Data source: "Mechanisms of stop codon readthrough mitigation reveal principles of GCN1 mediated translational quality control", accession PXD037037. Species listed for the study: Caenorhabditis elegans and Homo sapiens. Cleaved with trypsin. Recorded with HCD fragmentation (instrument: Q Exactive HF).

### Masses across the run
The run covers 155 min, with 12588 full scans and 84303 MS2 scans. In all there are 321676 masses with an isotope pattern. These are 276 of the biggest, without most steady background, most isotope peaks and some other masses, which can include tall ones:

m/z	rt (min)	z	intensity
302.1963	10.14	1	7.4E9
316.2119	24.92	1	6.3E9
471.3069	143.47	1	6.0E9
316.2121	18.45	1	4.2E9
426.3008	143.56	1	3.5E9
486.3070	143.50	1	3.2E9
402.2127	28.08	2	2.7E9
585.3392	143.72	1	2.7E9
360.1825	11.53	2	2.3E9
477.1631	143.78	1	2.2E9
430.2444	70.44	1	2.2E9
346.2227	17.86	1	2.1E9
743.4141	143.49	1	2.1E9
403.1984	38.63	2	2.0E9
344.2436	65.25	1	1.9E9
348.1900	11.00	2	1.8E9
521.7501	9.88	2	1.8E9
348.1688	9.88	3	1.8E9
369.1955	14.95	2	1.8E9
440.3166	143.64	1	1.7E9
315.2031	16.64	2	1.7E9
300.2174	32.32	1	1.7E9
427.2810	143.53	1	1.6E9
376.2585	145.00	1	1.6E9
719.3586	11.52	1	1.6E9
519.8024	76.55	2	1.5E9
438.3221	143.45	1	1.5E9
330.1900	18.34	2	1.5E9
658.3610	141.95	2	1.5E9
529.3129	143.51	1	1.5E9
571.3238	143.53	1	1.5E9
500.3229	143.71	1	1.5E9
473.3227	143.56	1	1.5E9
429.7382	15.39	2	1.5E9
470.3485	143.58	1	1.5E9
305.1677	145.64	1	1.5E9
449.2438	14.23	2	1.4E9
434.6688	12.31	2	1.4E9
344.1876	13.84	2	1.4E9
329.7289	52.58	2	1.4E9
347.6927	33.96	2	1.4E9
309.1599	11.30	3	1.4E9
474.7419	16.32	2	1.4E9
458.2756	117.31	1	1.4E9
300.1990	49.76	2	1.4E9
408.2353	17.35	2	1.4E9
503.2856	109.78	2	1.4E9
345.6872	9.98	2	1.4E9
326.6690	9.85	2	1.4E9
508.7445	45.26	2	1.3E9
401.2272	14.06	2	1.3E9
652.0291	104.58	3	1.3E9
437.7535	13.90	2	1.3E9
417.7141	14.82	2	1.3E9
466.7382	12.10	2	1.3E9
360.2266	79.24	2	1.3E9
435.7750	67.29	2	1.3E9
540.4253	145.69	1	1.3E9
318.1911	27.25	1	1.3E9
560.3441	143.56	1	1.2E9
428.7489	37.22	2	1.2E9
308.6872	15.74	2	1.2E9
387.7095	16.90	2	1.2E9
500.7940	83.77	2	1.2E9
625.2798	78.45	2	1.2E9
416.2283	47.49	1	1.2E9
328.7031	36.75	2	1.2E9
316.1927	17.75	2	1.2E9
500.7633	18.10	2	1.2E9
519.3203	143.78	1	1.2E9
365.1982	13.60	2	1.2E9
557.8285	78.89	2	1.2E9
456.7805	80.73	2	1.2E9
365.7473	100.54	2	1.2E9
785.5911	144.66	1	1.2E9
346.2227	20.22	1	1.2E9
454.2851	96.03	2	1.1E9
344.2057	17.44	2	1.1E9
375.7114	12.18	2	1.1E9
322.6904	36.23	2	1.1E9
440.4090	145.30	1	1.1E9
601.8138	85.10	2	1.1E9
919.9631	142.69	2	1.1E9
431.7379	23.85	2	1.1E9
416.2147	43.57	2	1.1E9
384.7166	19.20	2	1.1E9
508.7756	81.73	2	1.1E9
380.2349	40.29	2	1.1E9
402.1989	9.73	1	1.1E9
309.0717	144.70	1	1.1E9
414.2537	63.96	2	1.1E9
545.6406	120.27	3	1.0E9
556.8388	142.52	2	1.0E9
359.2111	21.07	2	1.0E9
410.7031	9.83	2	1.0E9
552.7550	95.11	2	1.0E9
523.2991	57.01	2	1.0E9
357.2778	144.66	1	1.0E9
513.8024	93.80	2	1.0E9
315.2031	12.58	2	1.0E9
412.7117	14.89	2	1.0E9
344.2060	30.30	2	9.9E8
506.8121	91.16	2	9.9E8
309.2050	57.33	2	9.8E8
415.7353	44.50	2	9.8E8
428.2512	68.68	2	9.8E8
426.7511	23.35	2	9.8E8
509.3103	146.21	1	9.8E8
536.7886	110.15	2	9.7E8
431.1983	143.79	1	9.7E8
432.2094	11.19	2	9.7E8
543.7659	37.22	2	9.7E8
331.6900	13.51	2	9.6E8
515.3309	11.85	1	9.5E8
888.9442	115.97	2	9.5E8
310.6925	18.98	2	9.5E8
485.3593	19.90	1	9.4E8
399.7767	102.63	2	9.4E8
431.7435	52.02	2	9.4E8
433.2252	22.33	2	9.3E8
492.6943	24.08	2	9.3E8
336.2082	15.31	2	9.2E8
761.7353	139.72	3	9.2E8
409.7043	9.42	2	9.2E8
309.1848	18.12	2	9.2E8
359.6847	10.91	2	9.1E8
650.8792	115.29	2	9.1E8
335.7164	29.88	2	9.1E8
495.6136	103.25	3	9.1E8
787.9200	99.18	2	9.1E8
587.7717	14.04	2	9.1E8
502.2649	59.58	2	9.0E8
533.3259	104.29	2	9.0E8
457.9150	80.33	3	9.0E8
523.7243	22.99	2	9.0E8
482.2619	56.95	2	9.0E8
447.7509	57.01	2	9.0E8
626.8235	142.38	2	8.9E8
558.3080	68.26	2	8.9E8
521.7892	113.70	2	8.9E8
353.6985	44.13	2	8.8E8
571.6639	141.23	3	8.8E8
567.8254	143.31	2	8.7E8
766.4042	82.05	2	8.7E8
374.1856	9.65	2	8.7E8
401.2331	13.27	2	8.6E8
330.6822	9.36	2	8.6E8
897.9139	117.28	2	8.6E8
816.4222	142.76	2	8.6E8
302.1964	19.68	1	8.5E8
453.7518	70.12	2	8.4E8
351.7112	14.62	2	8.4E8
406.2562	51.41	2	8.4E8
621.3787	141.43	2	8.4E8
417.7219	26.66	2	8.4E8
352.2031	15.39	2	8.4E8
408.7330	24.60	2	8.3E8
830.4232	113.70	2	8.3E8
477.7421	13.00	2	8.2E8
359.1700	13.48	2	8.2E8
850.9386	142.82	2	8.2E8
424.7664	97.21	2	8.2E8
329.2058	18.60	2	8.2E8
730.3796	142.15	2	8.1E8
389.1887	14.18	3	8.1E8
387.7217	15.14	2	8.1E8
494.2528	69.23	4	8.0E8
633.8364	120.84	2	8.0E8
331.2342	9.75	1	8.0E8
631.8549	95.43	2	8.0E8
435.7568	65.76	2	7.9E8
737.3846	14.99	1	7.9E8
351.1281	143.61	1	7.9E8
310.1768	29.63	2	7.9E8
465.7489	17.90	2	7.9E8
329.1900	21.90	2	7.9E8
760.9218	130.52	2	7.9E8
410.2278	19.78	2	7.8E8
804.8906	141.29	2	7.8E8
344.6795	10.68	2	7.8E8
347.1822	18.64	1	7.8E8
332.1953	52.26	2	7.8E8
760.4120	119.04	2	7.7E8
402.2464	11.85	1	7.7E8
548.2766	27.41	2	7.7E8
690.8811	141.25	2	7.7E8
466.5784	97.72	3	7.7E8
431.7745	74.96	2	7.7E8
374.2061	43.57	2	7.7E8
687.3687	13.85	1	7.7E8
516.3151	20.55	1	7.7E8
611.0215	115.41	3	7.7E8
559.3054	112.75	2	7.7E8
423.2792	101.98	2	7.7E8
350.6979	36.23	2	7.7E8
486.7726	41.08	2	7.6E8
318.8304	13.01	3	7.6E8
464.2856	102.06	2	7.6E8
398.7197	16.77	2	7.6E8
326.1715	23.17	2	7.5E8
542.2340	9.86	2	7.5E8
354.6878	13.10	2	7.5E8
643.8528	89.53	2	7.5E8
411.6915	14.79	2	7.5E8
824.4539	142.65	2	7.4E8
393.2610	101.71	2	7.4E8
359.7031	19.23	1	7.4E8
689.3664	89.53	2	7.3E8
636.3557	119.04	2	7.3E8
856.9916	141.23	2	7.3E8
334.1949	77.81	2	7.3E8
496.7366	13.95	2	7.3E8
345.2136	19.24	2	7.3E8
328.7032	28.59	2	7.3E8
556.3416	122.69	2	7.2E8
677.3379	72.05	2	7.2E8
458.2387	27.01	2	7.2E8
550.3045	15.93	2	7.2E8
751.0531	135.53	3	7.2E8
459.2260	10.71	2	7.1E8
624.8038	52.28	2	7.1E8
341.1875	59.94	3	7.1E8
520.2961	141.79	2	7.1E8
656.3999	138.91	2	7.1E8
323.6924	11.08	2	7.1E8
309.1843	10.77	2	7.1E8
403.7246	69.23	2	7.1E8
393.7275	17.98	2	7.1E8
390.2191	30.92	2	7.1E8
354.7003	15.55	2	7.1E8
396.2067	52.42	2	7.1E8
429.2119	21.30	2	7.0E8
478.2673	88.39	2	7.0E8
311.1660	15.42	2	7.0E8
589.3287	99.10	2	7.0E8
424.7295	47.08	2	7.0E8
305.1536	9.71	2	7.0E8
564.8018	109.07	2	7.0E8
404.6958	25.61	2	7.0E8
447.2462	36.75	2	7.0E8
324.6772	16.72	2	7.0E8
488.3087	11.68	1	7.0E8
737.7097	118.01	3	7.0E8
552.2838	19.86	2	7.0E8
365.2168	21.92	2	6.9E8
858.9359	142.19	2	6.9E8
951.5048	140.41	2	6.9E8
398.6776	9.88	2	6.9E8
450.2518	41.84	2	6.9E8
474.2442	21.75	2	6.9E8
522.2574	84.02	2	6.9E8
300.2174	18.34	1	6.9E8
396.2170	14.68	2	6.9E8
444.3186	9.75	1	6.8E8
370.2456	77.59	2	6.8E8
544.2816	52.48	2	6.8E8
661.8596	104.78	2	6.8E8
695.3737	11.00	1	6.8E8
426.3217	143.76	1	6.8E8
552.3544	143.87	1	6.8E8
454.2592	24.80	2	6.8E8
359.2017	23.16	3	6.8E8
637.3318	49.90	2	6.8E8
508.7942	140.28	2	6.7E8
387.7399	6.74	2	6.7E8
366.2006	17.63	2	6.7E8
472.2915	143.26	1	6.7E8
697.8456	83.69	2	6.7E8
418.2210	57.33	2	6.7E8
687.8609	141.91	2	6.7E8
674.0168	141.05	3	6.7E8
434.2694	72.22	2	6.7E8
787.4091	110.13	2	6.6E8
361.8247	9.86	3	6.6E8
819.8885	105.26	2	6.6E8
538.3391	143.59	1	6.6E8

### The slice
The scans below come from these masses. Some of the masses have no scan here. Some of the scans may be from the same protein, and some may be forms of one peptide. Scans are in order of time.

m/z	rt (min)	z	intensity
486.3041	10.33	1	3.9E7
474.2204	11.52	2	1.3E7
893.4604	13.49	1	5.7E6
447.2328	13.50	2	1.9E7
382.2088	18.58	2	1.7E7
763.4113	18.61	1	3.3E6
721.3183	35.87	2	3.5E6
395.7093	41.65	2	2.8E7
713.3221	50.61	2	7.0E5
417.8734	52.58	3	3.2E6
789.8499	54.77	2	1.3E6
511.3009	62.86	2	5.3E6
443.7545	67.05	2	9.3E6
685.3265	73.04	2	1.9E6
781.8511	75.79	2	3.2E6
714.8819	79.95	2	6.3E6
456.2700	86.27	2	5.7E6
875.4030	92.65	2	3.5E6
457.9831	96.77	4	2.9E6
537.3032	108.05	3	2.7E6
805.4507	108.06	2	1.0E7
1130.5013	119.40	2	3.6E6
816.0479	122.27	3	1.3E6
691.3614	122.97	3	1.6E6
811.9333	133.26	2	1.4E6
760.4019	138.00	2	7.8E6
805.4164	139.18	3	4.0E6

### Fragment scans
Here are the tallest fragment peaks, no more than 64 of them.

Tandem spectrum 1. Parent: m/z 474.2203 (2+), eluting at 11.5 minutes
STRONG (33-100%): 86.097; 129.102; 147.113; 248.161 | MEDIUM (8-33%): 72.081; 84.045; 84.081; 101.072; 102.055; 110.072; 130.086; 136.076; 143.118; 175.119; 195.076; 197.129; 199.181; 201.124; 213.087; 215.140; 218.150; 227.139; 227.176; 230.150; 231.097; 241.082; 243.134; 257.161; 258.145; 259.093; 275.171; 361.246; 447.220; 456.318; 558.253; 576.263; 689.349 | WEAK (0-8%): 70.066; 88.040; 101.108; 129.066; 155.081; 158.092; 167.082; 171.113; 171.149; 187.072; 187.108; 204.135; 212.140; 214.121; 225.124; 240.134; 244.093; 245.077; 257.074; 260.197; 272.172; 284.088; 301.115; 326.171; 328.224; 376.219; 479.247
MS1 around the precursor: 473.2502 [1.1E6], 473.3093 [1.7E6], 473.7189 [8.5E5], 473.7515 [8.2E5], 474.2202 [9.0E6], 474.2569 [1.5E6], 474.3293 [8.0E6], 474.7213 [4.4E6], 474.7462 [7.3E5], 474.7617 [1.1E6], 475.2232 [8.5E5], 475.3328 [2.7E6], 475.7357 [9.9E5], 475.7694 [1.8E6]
Shortlist:
* EEIEGDQK - 95%
Source protein: Ribosomal protein S6 kinase beta (rsks-1, Q9NAH6)
Explained peaks: E-H2O immonium = 84.05, K-NH3 immonium = 84.08, L/I immonium = 86.10, D immonium = 88.04, Q immonium = 101.07, K immonium = 101.11, a_1+ = 102.06, y_1-H2O+ = 129.10, y_1-NH3+ = 130.09, y_1+ = 147.11, a_2+ = 231.10, b_2-H2O+ = 241.08, y_2-H2O+ = 257.16, y_2-NH3+ = 258.15, b_2+ = 259.09, y_2+ = 275.17, internal GDQ = 301.12, y_4+ = 447.22, y_5-H2O+ = 558.25, y_5+ = 576.26, y_6+ = 689.35

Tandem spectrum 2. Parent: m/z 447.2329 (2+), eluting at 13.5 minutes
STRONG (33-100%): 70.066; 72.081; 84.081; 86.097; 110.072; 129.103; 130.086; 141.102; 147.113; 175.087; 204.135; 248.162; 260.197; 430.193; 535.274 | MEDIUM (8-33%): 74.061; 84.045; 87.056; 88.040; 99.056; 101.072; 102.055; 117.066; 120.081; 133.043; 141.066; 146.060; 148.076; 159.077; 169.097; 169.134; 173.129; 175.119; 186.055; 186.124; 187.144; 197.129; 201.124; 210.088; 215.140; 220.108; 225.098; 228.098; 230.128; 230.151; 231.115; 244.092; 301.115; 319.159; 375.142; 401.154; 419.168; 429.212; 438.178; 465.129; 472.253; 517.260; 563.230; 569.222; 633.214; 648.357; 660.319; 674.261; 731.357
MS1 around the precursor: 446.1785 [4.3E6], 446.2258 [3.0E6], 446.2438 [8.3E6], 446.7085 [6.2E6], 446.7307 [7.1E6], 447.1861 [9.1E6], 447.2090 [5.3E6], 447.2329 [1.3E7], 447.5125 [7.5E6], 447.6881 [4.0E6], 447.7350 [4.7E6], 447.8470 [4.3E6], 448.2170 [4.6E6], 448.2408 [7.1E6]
Shortlist:
* GSTIGTETK - 98%
Source protein: Activin_recp domain-containing protein (CELE_Y106G6D.6, Q9XX58)
Explained peaks: T immonium = 74.06, E-H2O immonium = 84.05, K-NH3 immonium = 84.08, L/I immonium = 86.10, E immonium = 102.06, a_2+ = 117.07, y_1-H2O+ = 129.10, y_1-NH3+ = 130.09, y_1+ = 147.11, b_3-H2O+ = 228.10, y_2-H2O+ = 230.15, y_4-NH3++ = 231.12, y_2+ = 248.16, b_6+ = 517.26, y_5+ = 535.27, y_6+ = 648.36

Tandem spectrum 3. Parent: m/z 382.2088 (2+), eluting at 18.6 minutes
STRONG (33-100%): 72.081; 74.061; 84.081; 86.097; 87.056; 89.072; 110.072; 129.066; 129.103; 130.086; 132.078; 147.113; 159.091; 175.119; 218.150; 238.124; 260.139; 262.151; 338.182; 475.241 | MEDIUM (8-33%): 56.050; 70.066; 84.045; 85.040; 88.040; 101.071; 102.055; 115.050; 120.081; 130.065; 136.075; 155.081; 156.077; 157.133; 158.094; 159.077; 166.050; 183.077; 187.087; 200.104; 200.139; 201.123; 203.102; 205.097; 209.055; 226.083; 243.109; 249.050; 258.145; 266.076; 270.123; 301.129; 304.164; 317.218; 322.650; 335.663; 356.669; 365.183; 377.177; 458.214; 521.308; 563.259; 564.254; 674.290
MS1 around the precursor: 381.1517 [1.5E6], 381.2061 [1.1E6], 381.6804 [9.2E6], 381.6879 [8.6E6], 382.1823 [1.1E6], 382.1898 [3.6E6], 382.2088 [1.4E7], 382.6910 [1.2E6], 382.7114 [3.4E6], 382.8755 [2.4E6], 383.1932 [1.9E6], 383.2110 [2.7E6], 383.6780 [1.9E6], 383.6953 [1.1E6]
Shortlist:
* NQGFVAK - 95%
Source protein: Uncharacterized protein (CELE_F18C5.10, Q8MQ73)
Explained peaks: V immonium = 72.08, Q-NH3 immonium = 84.05, K-NH3 immonium = 84.08, a_1+ = 87.06, Q immonium = 101.07, F immonium = 120.08, y_1-H2O+ = 129.10, y_1-NH3+ = 130.09, y_1+ = 147.11, y_2-H2O+ = 200.14, y_2-NH3+ = 201.12, y_2+ = 218.15, b_2-NH3+ = 226.08, b_2+ = 243.11, internal GFV = 304.16, y_3+ = 317.22, y_5+ = 521.31

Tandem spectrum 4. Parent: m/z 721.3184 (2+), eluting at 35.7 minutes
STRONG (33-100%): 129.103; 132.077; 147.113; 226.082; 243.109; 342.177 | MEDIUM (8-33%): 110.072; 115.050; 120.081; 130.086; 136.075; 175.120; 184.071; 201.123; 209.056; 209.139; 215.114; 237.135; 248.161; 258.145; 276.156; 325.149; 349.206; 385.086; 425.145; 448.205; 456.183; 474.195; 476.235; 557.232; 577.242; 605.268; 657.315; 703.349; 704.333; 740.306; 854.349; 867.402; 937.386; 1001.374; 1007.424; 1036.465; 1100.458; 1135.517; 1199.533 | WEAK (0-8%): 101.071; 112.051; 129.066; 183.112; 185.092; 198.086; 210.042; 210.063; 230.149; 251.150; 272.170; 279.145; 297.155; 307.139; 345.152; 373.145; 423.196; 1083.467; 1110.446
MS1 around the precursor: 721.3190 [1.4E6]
Shortlist:
* NQVVM(ox)NYEGDEK - 99%
Source protein: Solute carrier organic anion transporter family member (CELE_Y32F6B.1, O62421)
Explained peaks: Q immonium = 101.07, y_1-H2O+ = 129.10, y_1-NH3+ = 130.09, Y immonium = 136.08, y_1+ = 147.11, a_2+ = 215.11, b_2-NH3+ = 226.08, b_2+ = 243.11, y_2-H2O+ = 258.15, y_2+ = 276.16, b_3-NH3+ = 325.15, b_3+ = 342.18, y_4+ = 448.21, y_5+ = 577.24, y_6+ = 740.31, y_7+ = 854.35, y_8-CH4SO+ = 937.39, y_9-CH4SO+ = 1036.47, y_9+ = 1100.46, y_10+ = 1199.53

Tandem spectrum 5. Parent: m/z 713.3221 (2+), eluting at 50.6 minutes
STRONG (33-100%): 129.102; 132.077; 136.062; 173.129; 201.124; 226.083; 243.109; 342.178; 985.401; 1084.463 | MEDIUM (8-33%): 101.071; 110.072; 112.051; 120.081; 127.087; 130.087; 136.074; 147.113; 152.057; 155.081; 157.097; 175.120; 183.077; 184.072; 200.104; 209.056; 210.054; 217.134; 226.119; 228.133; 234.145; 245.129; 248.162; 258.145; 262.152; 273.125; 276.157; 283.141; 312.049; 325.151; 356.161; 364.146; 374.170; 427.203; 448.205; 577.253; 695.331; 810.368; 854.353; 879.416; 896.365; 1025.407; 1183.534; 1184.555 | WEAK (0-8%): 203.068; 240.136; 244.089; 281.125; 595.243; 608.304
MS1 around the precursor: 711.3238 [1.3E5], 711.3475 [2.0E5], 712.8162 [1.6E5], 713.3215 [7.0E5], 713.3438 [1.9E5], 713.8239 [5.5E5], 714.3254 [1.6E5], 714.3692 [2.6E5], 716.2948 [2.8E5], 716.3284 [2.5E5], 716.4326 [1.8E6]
Relative to scan 4, this peptide measures about 15.99 Da lighter. The peaks in common include scan 4's b_2+, b_3+, y_1+, y_2+, y_4+, y_5+ and y_7+. Shifted by that mass: that scan's y_9+ to 1084.46, y_10+ to 1183.53.
Shortlist:
* NQVVMNYEGDEK - 99%
Source protein: Solute carrier organic anion transporter family member (CELE_Y32F6B.1, O62421)
Explained peaks: Q immonium = 101.07, y_1-H2O+ = 129.10, y_1-NH3+ = 130.09, Y immonium = 136.07, y_1+ = 147.11, b_2-NH3+ = 226.08, b_2+ = 243.11, y_2-H2O+ = 258.15, y_2+ = 276.16, b_3-NH3+ = 325.15, b_3+ = 342.18, y_4+ = 448.21, y_5+ = 577.25, y_7+ = 854.35, y_8+ = 985.40, y_9+ = 1084.46, y_10+ = 1183.53

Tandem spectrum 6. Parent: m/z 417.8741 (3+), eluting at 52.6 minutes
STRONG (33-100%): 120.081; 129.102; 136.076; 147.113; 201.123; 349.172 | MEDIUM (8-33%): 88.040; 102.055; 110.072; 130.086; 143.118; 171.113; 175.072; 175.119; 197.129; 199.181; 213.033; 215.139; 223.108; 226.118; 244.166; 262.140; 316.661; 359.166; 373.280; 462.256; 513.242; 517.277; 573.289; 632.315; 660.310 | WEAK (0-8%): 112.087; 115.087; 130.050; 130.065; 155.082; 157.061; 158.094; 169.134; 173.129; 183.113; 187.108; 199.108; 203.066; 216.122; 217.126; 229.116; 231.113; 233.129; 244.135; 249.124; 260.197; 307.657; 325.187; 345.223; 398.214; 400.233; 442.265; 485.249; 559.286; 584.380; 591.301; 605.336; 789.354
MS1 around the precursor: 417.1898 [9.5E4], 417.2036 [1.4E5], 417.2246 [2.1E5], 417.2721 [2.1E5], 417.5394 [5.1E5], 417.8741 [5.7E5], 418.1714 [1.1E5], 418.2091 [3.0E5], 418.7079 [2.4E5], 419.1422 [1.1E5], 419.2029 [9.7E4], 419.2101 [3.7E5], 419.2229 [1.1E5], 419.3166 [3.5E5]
Shortlist:
* DSRPGFELSDK picked at isotope +1 - 99%
Source protein: Cadherin-related hmr-1 (hmr-1, Q967F4)
Explained peaks: a_1+ = 88.04, E immonium = 102.06, R-NH3 immonium = 112.09, F immonium = 120.08, y_1-H2O+ = 129.10, y_1-NH3+ = 130.09, y_1+ = 147.11, internal PG = 155.08, internal LS-CO = 173.13, a_2+ = 175.07, internal LS-H2O = 183.11, internal LS = 201.12, b_2+ = 203.07, y_2+ = 262.14, y_3+ = 349.17, b_3+ = 359.17, internal SRPG = 398.21, y_4+ = 462.26, a_5+ = 485.25, b_5+ = 513.24, y_10-H2O++ = 559.29, y_5-H2O+ = 573.29, y_5+ = 591.30, a_6+ = 632.32, b_6+ = 660.31, b_7+ = 789.35

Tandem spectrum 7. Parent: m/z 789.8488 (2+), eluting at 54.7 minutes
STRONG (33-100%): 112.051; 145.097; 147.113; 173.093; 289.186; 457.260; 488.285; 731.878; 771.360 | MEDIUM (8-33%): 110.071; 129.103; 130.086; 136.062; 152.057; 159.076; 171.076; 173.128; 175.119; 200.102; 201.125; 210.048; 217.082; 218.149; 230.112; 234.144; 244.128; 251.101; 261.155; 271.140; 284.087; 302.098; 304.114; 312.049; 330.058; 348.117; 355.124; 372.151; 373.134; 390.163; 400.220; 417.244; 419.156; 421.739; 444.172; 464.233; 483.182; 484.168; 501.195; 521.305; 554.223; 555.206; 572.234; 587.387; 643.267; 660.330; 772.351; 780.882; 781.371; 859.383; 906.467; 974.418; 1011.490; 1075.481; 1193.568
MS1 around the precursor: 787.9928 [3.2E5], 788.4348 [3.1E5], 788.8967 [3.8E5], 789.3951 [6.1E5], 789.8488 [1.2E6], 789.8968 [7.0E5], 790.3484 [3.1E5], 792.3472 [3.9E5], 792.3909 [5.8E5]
Shortlist:
* LSTDSTDTM(ox)FETSK - 90%
Source protein: J domain-containing protein (dnj-7, P91189)
Explained peaks: y_1-H2O+ = 129.10, y_1-NH3+ = 130.09, y_1+ = 147.11, a_2+ = 173.13, b_2+ = 201.13, y_2+ = 234.14, y_4+ = 464.23, y_7+ = 859.38, y_8+ = 974.42, y_9+ = 1075.48

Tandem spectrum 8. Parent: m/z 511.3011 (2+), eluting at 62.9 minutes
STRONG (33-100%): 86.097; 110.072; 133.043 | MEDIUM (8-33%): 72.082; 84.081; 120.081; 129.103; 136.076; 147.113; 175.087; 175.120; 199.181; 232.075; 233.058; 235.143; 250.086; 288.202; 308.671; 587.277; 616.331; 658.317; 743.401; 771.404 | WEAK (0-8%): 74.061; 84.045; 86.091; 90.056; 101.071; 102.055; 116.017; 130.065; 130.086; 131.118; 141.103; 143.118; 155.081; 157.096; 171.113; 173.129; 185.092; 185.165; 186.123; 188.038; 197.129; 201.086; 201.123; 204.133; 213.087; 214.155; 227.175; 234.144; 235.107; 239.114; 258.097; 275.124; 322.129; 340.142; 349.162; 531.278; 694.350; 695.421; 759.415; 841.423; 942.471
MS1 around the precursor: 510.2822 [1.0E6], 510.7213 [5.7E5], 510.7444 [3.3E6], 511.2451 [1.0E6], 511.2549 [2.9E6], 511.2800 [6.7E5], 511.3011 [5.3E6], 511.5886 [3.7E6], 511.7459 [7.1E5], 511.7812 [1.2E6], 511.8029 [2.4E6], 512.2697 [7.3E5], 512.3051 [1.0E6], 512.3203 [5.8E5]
Shortlist: no confident match

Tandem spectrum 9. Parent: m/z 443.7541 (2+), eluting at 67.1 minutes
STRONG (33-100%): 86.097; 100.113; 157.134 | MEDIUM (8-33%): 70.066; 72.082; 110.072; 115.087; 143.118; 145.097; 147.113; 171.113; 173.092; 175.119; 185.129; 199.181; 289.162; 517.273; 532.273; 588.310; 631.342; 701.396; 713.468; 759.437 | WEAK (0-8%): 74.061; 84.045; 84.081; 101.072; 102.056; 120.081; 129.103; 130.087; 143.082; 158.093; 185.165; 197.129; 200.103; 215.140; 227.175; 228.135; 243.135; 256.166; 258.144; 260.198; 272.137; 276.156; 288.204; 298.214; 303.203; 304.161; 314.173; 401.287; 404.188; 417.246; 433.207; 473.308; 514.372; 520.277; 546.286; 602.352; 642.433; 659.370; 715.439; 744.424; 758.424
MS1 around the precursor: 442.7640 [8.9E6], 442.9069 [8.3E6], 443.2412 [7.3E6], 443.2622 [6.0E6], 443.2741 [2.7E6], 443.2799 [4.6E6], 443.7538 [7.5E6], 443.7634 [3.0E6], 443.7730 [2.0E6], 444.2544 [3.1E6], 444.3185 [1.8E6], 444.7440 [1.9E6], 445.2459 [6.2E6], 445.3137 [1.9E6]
Shortlist:
* AAIVDLER - 99%
Source protein: J domain-containing protein (dnj-7, P91189)
Explained peaks: V immonium = 72.08, E-H2O immonium = 84.05, L/I immonium = 86.10, E immonium = 102.06, a_2+ = 115.09, b_2+ = 143.08, y_1-NH3+ = 158.09, y_1+ = 175.12, b_3+ = 256.17, y_2+ = 304.16, y_3+ = 417.25, y_4+ = 532.27, y_5+ = 631.34, y_6+ = 744.42

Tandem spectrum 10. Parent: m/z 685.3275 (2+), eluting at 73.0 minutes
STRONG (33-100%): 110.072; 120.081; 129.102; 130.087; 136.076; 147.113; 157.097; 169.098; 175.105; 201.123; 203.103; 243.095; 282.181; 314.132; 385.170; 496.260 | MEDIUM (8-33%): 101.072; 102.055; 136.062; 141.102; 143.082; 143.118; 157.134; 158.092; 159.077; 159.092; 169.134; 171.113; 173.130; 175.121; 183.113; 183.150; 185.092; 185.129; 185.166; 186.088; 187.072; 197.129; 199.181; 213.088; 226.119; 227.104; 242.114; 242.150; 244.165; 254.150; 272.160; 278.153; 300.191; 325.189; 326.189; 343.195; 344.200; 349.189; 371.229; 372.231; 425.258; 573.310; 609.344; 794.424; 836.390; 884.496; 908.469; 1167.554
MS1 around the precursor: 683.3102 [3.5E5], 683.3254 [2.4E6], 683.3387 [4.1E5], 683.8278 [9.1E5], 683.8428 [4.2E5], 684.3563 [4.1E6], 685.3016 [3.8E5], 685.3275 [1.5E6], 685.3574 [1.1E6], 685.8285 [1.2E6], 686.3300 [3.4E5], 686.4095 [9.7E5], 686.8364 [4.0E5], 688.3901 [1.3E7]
Shortlist:
* TTGSDNGQIFAMK - 99%
Source protein: Ribosomal protein S6 kinase beta (rsks-1, Q9NAH6)
Explained peaks: Q immonium = 101.07, F immonium = 120.08, y_1-H2O+ = 129.10, y_1-NH3+ = 130.09, y_1+ = 147.11, a_2+ = 175.11, b_2-H2O+ = 185.09, b_2+ = 203.10, b_3-H2O+ = 242.11, y_2+ = 278.15, y_3+ = 349.19, y_4+ = 496.26, y_5+ = 609.34, y_7+ = 794.42, y_8+ = 908.47, y_11+ = 1167.55

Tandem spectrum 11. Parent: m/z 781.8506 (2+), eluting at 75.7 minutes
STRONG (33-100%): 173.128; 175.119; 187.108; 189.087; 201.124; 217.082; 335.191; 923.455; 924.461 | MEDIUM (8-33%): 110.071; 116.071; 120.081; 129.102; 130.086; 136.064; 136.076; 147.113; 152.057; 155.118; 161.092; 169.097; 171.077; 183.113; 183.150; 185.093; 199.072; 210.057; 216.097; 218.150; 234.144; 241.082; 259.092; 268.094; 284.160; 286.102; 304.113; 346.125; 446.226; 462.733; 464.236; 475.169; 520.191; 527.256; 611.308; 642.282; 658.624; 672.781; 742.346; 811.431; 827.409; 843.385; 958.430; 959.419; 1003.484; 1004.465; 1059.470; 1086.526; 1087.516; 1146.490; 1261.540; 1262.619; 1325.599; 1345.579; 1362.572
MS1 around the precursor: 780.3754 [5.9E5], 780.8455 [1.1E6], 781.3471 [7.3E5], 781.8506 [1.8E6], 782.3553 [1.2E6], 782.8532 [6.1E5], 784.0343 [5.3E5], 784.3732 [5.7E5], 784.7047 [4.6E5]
Relative to scan 7, the neutral mass is about 16.00 Da lighter. The peaks in common include scan 7's b_2+, y_1+, y_2+ and y_4+. Moved by the same mass: that scan's y_7+ to 843.39, y_8+ to 958.43, y_9+ to 1059.47.
Shortlist:
* LSTDSTDTMFETSK - 99%
Source protein: J domain-containing protein (dnj-7, P91189)
Explained peaks: F immonium = 120.08, y_1-H2O+ = 129.10, y_1-NH3+ = 130.09, y_1+ = 147.11, a_2+ = 173.13, b_2-H2O+ = 183.11, b_2+ = 201.12, y_2+ = 234.14, b_3-H2O+ = 284.16, internal STD-H2O = 286.10, internal STD = 304.11, y_3+ = 335.19, y_4-H2O+ = 446.23, y_4+ = 464.24, y_5+ = 611.31, y_12-H2O++ = 672.78, y_6+ = 742.35, y_7+ = 843.39, y_8+ = 958.43, y_9+ = 1059.47, y_10+ = 1146.49, y_11+ = 1261.54, y_12+ = 1362.57

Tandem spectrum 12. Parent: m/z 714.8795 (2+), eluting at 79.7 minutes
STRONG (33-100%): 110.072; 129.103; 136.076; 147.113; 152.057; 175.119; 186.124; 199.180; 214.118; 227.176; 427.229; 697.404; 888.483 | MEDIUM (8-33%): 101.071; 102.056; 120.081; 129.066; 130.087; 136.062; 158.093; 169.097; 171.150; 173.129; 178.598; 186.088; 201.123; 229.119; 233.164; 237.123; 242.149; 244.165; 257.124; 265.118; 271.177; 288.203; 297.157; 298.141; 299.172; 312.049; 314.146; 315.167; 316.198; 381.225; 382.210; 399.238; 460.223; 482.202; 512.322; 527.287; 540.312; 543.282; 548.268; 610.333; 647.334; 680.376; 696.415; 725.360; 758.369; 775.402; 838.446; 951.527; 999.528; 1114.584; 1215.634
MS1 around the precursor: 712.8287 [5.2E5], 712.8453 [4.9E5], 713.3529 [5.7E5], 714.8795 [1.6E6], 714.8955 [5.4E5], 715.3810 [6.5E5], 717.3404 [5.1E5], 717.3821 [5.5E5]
Shortlist:
* NVTYLLDGAHTPK - 99%
Source protein: Putative folylpolyglutamate synthase (F25B5.6, Q09509)
Explained peaks: H immonium = 110.07, y_1-H2O+ = 129.10, y_1-NH3+ = 130.09, Y immonium = 136.08, y_1+ = 147.11, a_2+ = 186.12, b_2+ = 214.12, y_2+ = 244.17, b_3-H2O+ = 297.16, b_3-NH3+ = 298.14, b_3+ = 315.17, b_4-H2O+ = 460.22, y_6+ = 610.33, y_7+ = 725.36, y_8+ = 838.45, y_9+ = 951.53, y_10+ = 1114.58, y_11+ = 1215.63

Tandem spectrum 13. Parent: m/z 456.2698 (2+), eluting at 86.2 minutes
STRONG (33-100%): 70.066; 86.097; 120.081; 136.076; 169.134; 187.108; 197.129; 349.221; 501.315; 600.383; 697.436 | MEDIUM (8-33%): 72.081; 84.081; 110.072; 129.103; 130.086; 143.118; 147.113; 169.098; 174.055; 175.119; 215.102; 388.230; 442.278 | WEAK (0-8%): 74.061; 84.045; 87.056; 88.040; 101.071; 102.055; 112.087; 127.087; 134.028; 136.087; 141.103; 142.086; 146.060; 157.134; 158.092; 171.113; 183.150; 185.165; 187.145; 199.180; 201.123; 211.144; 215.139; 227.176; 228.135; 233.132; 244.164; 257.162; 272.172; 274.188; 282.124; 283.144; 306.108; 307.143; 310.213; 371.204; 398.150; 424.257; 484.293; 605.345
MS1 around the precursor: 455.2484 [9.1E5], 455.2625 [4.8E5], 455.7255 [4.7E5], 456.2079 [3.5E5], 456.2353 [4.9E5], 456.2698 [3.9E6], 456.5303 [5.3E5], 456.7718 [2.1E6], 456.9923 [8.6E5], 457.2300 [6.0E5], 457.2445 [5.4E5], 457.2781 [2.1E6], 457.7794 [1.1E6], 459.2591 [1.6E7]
Shortlist:
* DVPVLNVR - 99%
Source protein: Cadherin-related hmr-1 (hmr-1, Q967F4)
Explained peaks: P immonium = 70.07, V immonium = 72.08, L/I immonium = 86.10, N immonium = 87.06, a_1+ = 88.04, R-NH3 immonium = 112.09, y_1-NH3+ = 158.09, internal VP-CO = 169.13, y_1+ = 175.12, a_2+ = 187.11, internal VP = 197.13, b_2+ = 215.10, internal LN = 228.14, y_2-NH3+ = 257.16, y_2+ = 274.19, internal PVL = 310.21, y_6++ = 349.22, y_3-NH3+ = 371.20, y_3+ = 388.23, internal PVLN = 424.26, y_4-NH3+ = 484.29, y_4+ = 501.32, y_5+ = 600.38, y_6+ = 697.44

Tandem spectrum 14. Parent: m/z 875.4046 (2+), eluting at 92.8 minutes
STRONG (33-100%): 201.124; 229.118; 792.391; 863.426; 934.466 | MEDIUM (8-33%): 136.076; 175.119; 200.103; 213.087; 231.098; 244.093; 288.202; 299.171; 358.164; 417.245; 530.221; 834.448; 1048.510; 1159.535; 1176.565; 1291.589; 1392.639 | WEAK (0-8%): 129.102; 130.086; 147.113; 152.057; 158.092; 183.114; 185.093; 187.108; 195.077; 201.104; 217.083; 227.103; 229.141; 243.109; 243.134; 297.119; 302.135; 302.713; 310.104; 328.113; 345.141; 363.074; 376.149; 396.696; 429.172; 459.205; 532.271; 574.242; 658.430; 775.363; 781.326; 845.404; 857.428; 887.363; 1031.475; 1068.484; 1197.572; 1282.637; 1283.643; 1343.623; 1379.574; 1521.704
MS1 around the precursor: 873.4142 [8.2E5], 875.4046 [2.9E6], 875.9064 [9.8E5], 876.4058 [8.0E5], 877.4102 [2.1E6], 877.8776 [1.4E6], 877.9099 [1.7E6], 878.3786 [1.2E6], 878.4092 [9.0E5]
Shortlist:
* DLETDQNAAPYDELR - 99%
Source protein: Cadherin-related hmr-1 (hmr-1, Q967F4)
Explained peaks: Y immonium = 136.08, y_1-NH3+ = 158.09, y_1+ = 175.12, a_2+ = 201.12, internal ET-H2O = 213.09, internal TD = 217.08, b_2+ = 229.12, internal ET = 231.10, internal QN = 243.11, internal LE = 243.13, internal DQ = 244.09, y_2+ = 288.20, internal TDQ = 345.14, b_3+ = 358.16, internal PYD = 376.15, y_3+ = 417.25, internal DQNA = 429.17, b_4+ = 459.21, y_4+ = 532.27, b_5+ = 574.24, y_6-NH3+ = 775.36, y_6+ = 792.39, y_7-H2O+ = 845.40, y_7+ = 863.43, b_8+ = 887.36, y_8+ = 934.47, y_9-NH3+ = 1031.48, y_9+ = 1048.51, y_10-NH3+ = 1159.54, y_10+ = 1176.57, y_11+ = 1291.59, y_12+ = 1392.64, y_13+ = 1521.70

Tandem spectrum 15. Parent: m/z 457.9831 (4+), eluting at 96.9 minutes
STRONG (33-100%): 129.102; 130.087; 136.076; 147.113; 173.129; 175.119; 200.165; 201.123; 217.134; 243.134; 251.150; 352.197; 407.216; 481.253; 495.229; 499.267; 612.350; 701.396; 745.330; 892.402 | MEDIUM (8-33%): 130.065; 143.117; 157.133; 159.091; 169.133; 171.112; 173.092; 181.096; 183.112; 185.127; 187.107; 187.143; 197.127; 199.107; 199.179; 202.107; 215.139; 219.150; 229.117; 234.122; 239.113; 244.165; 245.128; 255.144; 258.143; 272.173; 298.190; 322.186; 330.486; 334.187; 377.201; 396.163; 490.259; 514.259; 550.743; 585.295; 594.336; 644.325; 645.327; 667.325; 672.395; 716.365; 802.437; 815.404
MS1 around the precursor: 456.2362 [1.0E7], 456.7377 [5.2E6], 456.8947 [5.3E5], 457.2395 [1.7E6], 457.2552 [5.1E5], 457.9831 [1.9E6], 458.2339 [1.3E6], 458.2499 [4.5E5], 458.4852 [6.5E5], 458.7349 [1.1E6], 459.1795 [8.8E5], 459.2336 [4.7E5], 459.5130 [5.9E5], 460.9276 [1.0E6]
Shortlist:
* LHTFIVEPFC(cam)AHTEK - 99%
Source protein: Probable ATP-citrate synthase (acly-1, P53585)
Explained peaks: y_1-H2O+ = 129.10, y_1-NH3+ = 130.09, y_1+ = 147.11, b_2+ = 251.15, y_2-H2O+ = 258.14, y_8+++ = 330.49, b_3-H2O+ = 334.19, b_3+ = 352.20, y_3+ = 377.20, b_4-H2O+ = 481.25, y_8++ = 495.23, b_4+ = 499.27, y_4+ = 514.26, y_9-H2O++ = 550.74, y_5+ = 585.30, b_5-H2O+ = 594.34, b_5+ = 612.35, y_6+ = 745.33, y_7+ = 892.40

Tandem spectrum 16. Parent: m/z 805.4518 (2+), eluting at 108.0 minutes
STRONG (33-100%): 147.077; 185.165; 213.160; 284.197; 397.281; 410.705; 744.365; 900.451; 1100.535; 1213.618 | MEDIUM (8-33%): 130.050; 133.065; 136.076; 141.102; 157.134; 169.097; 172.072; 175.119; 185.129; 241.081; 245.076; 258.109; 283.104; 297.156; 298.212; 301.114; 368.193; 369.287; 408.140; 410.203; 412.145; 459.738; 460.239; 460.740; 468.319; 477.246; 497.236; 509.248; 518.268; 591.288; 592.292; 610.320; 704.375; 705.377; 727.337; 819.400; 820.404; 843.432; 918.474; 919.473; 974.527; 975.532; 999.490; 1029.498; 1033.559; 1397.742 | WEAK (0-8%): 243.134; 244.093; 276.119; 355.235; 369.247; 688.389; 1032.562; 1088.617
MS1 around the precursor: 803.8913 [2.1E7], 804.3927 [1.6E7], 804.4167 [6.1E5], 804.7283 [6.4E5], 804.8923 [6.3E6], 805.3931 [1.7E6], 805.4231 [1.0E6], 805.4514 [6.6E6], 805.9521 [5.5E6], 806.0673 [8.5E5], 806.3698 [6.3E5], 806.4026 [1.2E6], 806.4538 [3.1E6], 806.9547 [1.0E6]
Shortlist:
* VIAIIAEGVPENQTR - 99%
Source protein: Probable ATP-citrate synthase (acly-1, P53585)
Explained peaks: internal IA-CO = 157.13, y_1+ = 175.12, internal IA = 185.13, a_2+ = 185.17, b_2+ = 213.16, internal EN = 244.09, internal AEG = 258.11, b_3+ = 284.20, internal IAI = 298.21, internal AIIA = 369.25, a_4+ = 369.29, b_4+ = 397.28, y_4+ = 518.27, y_6-NH3+ = 727.34, y_6+ = 744.37, y_7+ = 843.43, y_8+ = 900.45, y_9+ = 1029.50, y_10+ = 1100.54, y_11+ = 1213.62, y_13+ = 1397.74

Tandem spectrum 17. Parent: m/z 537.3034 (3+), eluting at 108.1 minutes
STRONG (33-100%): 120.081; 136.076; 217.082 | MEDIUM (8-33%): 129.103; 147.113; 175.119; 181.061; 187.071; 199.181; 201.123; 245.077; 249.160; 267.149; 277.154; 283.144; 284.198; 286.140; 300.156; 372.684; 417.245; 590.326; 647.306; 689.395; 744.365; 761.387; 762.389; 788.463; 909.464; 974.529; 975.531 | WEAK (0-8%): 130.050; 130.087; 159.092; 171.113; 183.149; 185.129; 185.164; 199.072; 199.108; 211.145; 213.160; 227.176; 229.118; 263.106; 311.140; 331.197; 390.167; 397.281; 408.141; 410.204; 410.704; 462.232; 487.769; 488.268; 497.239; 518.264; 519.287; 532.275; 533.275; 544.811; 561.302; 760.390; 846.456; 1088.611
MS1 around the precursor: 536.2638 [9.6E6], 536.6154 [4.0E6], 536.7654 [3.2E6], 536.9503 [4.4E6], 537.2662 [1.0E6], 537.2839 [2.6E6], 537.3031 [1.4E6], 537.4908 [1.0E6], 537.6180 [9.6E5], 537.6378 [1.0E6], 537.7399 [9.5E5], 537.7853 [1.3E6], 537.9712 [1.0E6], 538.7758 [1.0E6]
Same neutral mass as scan 16, in a different charge state and at about the same time. Recurring here: scan 16's b_2+, b_3+, b_4+, y_1+, y_4+ and y_6+.
Shortlist:
* VIAIIAEGVPENQTR - 90%
Source protein: Probable ATP-citrate synthase (acly-1, P53585)
Explained peaks: y_1+ = 175.12, a_2+ = 185.16, b_2+ = 213.16, b_3+ = 284.20, y_6++ = 372.68, b_4+ = 397.28, y_4+ = 518.26, y_5+ = 647.31, y_6+ = 744.37

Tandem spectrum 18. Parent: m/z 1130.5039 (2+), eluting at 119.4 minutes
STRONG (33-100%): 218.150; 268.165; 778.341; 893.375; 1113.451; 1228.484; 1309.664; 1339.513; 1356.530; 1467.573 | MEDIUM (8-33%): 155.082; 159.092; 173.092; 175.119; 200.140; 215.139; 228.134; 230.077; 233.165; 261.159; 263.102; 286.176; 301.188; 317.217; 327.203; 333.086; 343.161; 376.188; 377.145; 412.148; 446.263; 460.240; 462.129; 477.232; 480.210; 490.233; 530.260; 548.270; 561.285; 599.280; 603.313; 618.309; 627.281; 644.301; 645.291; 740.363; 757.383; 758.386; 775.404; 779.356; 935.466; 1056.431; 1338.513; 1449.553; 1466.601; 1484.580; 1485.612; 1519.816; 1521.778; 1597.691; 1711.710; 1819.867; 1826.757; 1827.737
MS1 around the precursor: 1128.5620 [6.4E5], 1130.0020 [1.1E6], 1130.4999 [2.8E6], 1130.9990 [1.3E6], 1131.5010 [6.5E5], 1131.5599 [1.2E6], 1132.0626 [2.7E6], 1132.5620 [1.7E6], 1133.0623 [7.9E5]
Shortlist:
* ATLFDNLQQDGYDC(cam)GDEVAK picked at isotope +1 - 99%
Source protein: MOSC domain-containing protein (CELE_F53E10.1, P91321)
Explained peaks: b_2-H2O+ = 155.08, b_2+ = 173.09, y_2-H2O+ = 200.14, internal TL = 215.14, y_2+ = 218.15, internal NL = 228.13, internal DN = 230.08, internal LF-CO = 233.17, internal LF = 261.16, internal FD = 263.10, b_3-H2O+ = 268.17, b_3+ = 286.18, y_3+ = 317.22, internal DC(cam)G = 333.09, internal DNL = 343.16, internal LFD = 376.19, internal FDN = 377.15, y_4+ = 446.26, internal C(cam)GDE = 462.13, internal TLFD = 477.23, internal LFDN = 490.23, b_5-H2O+ = 530.26, b_5+ = 548.27, y_5+ = 561.29, y_6+ = 618.31, b_6-H2O+ = 644.30, b_6-NH3+ = 645.29, b_7-H2O+ = 757.38, b_7-NH3+ = 758.39, b_7+ = 775.40, y_7+ = 778.34, y_8+ = 893.38, y_9+ = 1056.43, y_10+ = 1113.45, y_11+ = 1228.48, y_12-H2O+ = 1338.51, y_12-NH3+ = 1339.51, y_12+ = 1356.53, y_13-H2O+ = 1466.60, y_13-NH3+ = 1467.57, y_13+ = 1484.58, y_14+ = 1597.69, y_15+ = 1711.71, y_16+ = 1826.76

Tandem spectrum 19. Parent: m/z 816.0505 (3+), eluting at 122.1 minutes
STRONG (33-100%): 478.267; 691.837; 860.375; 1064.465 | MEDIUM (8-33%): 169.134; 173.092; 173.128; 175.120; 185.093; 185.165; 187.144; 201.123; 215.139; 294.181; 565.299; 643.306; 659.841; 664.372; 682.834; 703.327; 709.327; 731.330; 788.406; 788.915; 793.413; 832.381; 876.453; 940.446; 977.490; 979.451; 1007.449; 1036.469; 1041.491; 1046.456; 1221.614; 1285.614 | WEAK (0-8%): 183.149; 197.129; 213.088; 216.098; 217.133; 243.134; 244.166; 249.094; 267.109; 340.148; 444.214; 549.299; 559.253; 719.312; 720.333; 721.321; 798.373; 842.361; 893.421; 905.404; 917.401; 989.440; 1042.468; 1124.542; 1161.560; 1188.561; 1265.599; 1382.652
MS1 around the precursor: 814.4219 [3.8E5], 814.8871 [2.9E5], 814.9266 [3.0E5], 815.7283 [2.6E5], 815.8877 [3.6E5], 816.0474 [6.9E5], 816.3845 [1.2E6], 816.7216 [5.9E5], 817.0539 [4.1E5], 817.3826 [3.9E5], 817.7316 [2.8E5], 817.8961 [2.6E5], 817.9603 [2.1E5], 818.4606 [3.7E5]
Shortlist:
* ATDRDTAEFGPPFTM(ox)EVSPSFK - 99%
Source protein: Cadherin-related hmr-1 (hmr-1, Q967F4)
Explained peaks: b_2+ = 173.09, internal SP = 185.09, y_2+ = 294.18, b_4+ = 444.21, y_4+ = 478.27, b_5+ = 559.25, y_5+ = 565.30, y_11++ = 643.31, y_12-CH4SO++ = 659.84, y_6+ = 664.37, y_12-H2O++ = 682.83, y_12++ = 691.84, b_13++ = 703.33, internal PPFTM(ox)E = 719.31, internal PFTM(ox)EV = 721.32, b_7+ = 731.33, y_7+ = 793.41, a_8+ = 832.38, b_8-H2O+ = 842.36, b_8+ = 860.38, y_8-CH4SO+ = 876.45, y_8+ = 940.45, y_9-CH4SO+ = 977.49, a_9+ = 979.45, b_9-H2O+ = 989.44, b_9+ = 1007.45, a_10+ = 1036.47, y_9+ = 1041.49, b_10-H2O+ = 1046.46, b_10+ = 1064.47, y_10+ = 1188.56, y_11-CH4SO+ = 1221.61, y_11+ = 1285.61, y_12+ = 1382.65

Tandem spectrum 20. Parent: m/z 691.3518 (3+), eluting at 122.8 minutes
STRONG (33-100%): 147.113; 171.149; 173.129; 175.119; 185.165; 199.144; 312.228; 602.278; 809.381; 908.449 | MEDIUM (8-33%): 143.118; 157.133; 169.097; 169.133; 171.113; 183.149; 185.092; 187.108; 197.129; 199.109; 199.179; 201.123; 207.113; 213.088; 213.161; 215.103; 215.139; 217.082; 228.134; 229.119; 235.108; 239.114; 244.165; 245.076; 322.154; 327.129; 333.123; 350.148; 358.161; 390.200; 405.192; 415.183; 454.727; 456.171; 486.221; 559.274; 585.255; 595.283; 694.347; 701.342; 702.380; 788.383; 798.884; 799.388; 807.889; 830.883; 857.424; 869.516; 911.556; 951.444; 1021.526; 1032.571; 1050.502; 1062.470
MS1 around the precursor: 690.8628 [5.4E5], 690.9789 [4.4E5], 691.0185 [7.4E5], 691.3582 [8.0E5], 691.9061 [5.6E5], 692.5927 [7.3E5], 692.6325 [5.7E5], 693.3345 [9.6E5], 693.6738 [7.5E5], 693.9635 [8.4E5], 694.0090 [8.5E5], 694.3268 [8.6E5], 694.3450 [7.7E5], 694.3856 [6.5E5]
Shortlist: not identified

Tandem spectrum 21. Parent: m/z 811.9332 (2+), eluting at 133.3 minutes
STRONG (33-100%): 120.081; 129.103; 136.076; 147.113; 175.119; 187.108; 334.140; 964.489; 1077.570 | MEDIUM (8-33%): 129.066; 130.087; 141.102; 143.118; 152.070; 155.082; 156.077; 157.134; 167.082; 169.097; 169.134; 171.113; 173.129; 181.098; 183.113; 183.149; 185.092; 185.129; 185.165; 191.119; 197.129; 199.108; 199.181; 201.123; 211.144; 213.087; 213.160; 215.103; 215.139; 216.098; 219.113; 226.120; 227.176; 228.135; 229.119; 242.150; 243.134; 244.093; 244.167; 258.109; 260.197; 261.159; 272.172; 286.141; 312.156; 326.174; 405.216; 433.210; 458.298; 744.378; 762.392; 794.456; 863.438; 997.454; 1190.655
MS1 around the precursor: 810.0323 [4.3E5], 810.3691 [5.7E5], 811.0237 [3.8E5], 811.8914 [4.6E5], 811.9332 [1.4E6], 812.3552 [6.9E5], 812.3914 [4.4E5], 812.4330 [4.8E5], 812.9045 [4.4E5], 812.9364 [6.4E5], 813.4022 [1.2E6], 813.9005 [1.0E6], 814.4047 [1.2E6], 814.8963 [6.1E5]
Shortlist:
* FADVILTTGGTGFAPR - 99%
Source protein: molybdopterin molybdotransferase (moc-2, Q23069)
Explained peaks: F immonium = 120.08, y_1+ = 175.12, a_2+ = 191.12, internal TGG = 216.10, b_2+ = 219.11, y_2+ = 272.17, internal ADV = 286.14, b_3+ = 334.14, a_4+ = 405.22, b_4+ = 433.21, y_8-H2O+ = 744.38, y_8+ = 762.39, y_9+ = 863.44, y_10+ = 964.49, y_11+ = 1077.57, y_12+ = 1190.66

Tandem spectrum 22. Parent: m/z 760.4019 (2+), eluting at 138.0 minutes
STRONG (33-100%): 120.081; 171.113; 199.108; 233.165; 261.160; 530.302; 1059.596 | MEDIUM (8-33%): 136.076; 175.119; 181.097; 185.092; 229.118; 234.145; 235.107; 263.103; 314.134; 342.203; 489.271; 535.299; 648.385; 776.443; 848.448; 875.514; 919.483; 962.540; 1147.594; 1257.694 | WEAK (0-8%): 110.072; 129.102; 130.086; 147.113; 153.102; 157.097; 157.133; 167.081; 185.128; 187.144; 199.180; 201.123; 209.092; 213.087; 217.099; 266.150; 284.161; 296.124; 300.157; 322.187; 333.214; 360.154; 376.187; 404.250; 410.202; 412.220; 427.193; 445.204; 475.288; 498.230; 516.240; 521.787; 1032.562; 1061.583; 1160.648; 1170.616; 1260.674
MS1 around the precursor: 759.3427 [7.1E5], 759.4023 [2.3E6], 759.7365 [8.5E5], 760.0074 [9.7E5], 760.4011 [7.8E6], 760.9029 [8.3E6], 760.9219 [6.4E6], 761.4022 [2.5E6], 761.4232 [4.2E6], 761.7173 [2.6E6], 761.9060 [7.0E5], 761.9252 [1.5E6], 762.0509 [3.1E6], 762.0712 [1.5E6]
Shortlist:
* FDPTPSVQLNVFR - 99%
Source protein: J domain-containing protein (dnj-7, P91189)
Explained peaks: F immonium = 120.08, internal PS-CO = 157.10, internal PS-H2O = 167.08, internal PT-CO = 171.11, y_1+ = 175.12, internal PT-H2O = 181.10, internal PS = 185.09, internal PT = 199.11, internal DP = 213.09, a_2+ = 235.11, b_2+ = 263.10, internal PSV-H2O = 266.15, internal PSV = 284.16, internal DPT-H2O = 296.12, internal DPT = 314.13, y_2+ = 322.19, b_3+ = 360.15, internal PSVQ = 412.22, y_9-NH3++ = 521.79, y_9++ = 530.30, y_4+ = 535.30, y_5+ = 648.39, y_6+ = 776.44, y_7+ = 875.51, y_8+ = 962.54, y_9+ = 1059.60, y_10+ = 1160.65, y_11+ = 1257.69
Likely interfering peptide: FLIDLASGGTAAAVSK (2+), giving y_1+ = 147.11, y_2+ = 234.15, b_2+ = 261.16, y_3+ = 333.21, y_4+ = 404.25, y_5+ = 475.29, b_4+ = 489.27, y_10+ = 848.45, y_11+ = 919.48, y_13+ = 1147.59, y_14+ = 1260.67

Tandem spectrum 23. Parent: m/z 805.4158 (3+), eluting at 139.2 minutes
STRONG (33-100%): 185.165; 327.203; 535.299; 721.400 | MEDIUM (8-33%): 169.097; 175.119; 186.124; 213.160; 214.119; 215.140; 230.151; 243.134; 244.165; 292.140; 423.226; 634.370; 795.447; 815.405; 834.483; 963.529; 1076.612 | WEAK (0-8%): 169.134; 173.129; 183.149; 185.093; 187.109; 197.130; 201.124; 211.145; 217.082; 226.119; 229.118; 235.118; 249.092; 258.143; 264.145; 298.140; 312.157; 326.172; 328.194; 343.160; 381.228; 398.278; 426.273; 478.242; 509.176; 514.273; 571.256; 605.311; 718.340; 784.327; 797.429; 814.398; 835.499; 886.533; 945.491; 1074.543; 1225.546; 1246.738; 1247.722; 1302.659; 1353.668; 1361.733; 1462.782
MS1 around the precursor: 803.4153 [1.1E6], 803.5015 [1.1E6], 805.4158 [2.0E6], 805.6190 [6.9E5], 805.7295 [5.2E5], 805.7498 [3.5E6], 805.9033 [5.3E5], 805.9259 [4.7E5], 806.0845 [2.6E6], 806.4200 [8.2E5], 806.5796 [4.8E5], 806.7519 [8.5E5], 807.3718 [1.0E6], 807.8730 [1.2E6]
Shortlist:
* LVNVESYM(ox)TDGILEISVPGHPK - 99%
Source protein: MOSC domain-containing protein (CELE_F53E10.1, P91321)
Explained peaks: internal SV-H2O = 169.10, internal VP-CO = 169.13, internal IS-CO = 173.13, a_2+ = 185.17, internal VN-CO = 186.12, internal SV = 187.11, internal VP = 197.13, internal IS = 201.12, b_2+ = 213.16, internal VN = 214.12, internal LE-CO = 215.14, internal ES = 217.08, internal VE = 229.12, internal HP = 235.12, internal LE = 243.13, y_2+ = 244.17, internal M(ox)T = 249.09, internal PGH = 292.14, b_3+ = 327.20, internal NVE = 343.16, y_3+ = 381.23, a_4+ = 398.28, b_4+ = 426.27, y_5+ = 535.30, y_6+ = 634.37, y_7+ = 721.40, y_8+ = 834.48, y_9+ = 963.53, y_10+ = 1076.61, b_11+ = 1225.55, y_13+ = 1361.73, y_14+ = 1462.78

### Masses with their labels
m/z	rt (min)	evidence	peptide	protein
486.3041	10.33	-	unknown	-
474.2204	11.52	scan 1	EEIEGDQK	rsks-1
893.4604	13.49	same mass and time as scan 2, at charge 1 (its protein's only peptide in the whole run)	GSTIGTETK	Activin_recp domain-containing protein (Q9XX58) (rests on one peptide)
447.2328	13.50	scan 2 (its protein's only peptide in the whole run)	GSTIGTETK	Activin_recp domain-containing protein (Q9XX58) (rests on one peptide)
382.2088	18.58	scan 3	NQGFVAK	Uncharacterized protein (Q8MQ73)
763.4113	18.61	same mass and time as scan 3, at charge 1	NQGFVAK	Uncharacterized protein (Q8MQ73)
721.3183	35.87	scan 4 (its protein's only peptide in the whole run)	NQVVM(ox)NYEGDEK	Solute carrier organic anion transporter family member (O62421) (rests on one peptide)
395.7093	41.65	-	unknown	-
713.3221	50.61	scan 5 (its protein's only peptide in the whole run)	NQVVMNYEGDEK	Solute carrier organic anion transporter family member (O62421) (rests on one peptide)
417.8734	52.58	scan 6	DSRPGFELSDK picked at isotope +1	hmr-1
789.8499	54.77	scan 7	LSTDSTDTM(ox)FETSK	dnj-7
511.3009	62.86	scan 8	unknown	-
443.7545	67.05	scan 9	AAIVDLER	dnj-7
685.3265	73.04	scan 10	TTGSDNGQIFAMK	rsks-1
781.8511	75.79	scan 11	LSTDSTDTMFETSK	dnj-7
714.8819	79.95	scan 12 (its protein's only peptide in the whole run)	NVTYLLDGAHTPK	F25B5.6 (rests on one peptide)
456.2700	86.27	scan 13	DVPVLNVR	hmr-1
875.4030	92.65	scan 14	DLETDQNAAPYDELR	hmr-1
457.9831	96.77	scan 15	LHTFIVEPFC(cam)AHTEK	acly-1
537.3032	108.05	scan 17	VIAIIAEGVPENQTR	acly-1
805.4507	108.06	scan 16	VIAIIAEGVPENQTR	acly-1
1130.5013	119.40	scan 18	ATLFDNLQQDGYDC(cam)GDEVAK picked at isotope +1	MOSC domain-containing protein (P91321)
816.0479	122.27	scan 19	ATDRDTAEFGPPFTM(ox)EVSPSFK	hmr-1
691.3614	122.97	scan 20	unknown	-
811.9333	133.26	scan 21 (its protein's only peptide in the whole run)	FADVILTTGGTGFAPR	moc-2 (rests on one peptide)
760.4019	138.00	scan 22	FDPTPSVQLNVFR	dnj-7
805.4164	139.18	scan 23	LVNVESYM(ox)TDGILEISVPGHPK	MOSC domain-containing protein (P91321)

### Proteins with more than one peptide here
- Scans 1 and 10: 2 peptides of Ribosomal protein S6 kinase beta (rsks-1, Q9NAH6). These scans cover residues 103-115 and 234-241 of its 550 residues.
- Scans 6, 13, 14 and 19: 4 peptides of Cadherin-related hmr-1 (hmr-1, Q967F4). These scans cover residues 1897-1918, 2030-2040, 2151-2158 and 2885-2899 of its 2920 residues.
- Scans 7, 9, 11 and 22: 3 peptides of J domain-containing protein (dnj-7, P91189). These scans cover residues 78-85, 203-216 and 283-295 of its 491 residues.
- Scans 15, 16 and 17: 2 peptides of Probable ATP-citrate synthase (acly-1, P53585). These scans cover residues 101-115 and 593-607 of its 1106 residues.
- Scans 18 and 23: 2 peptides of MOSC domain-containing protein (CELE_F53E10.1, P91321). These scans cover residues 100-121 and 138-157 of its 339 residues.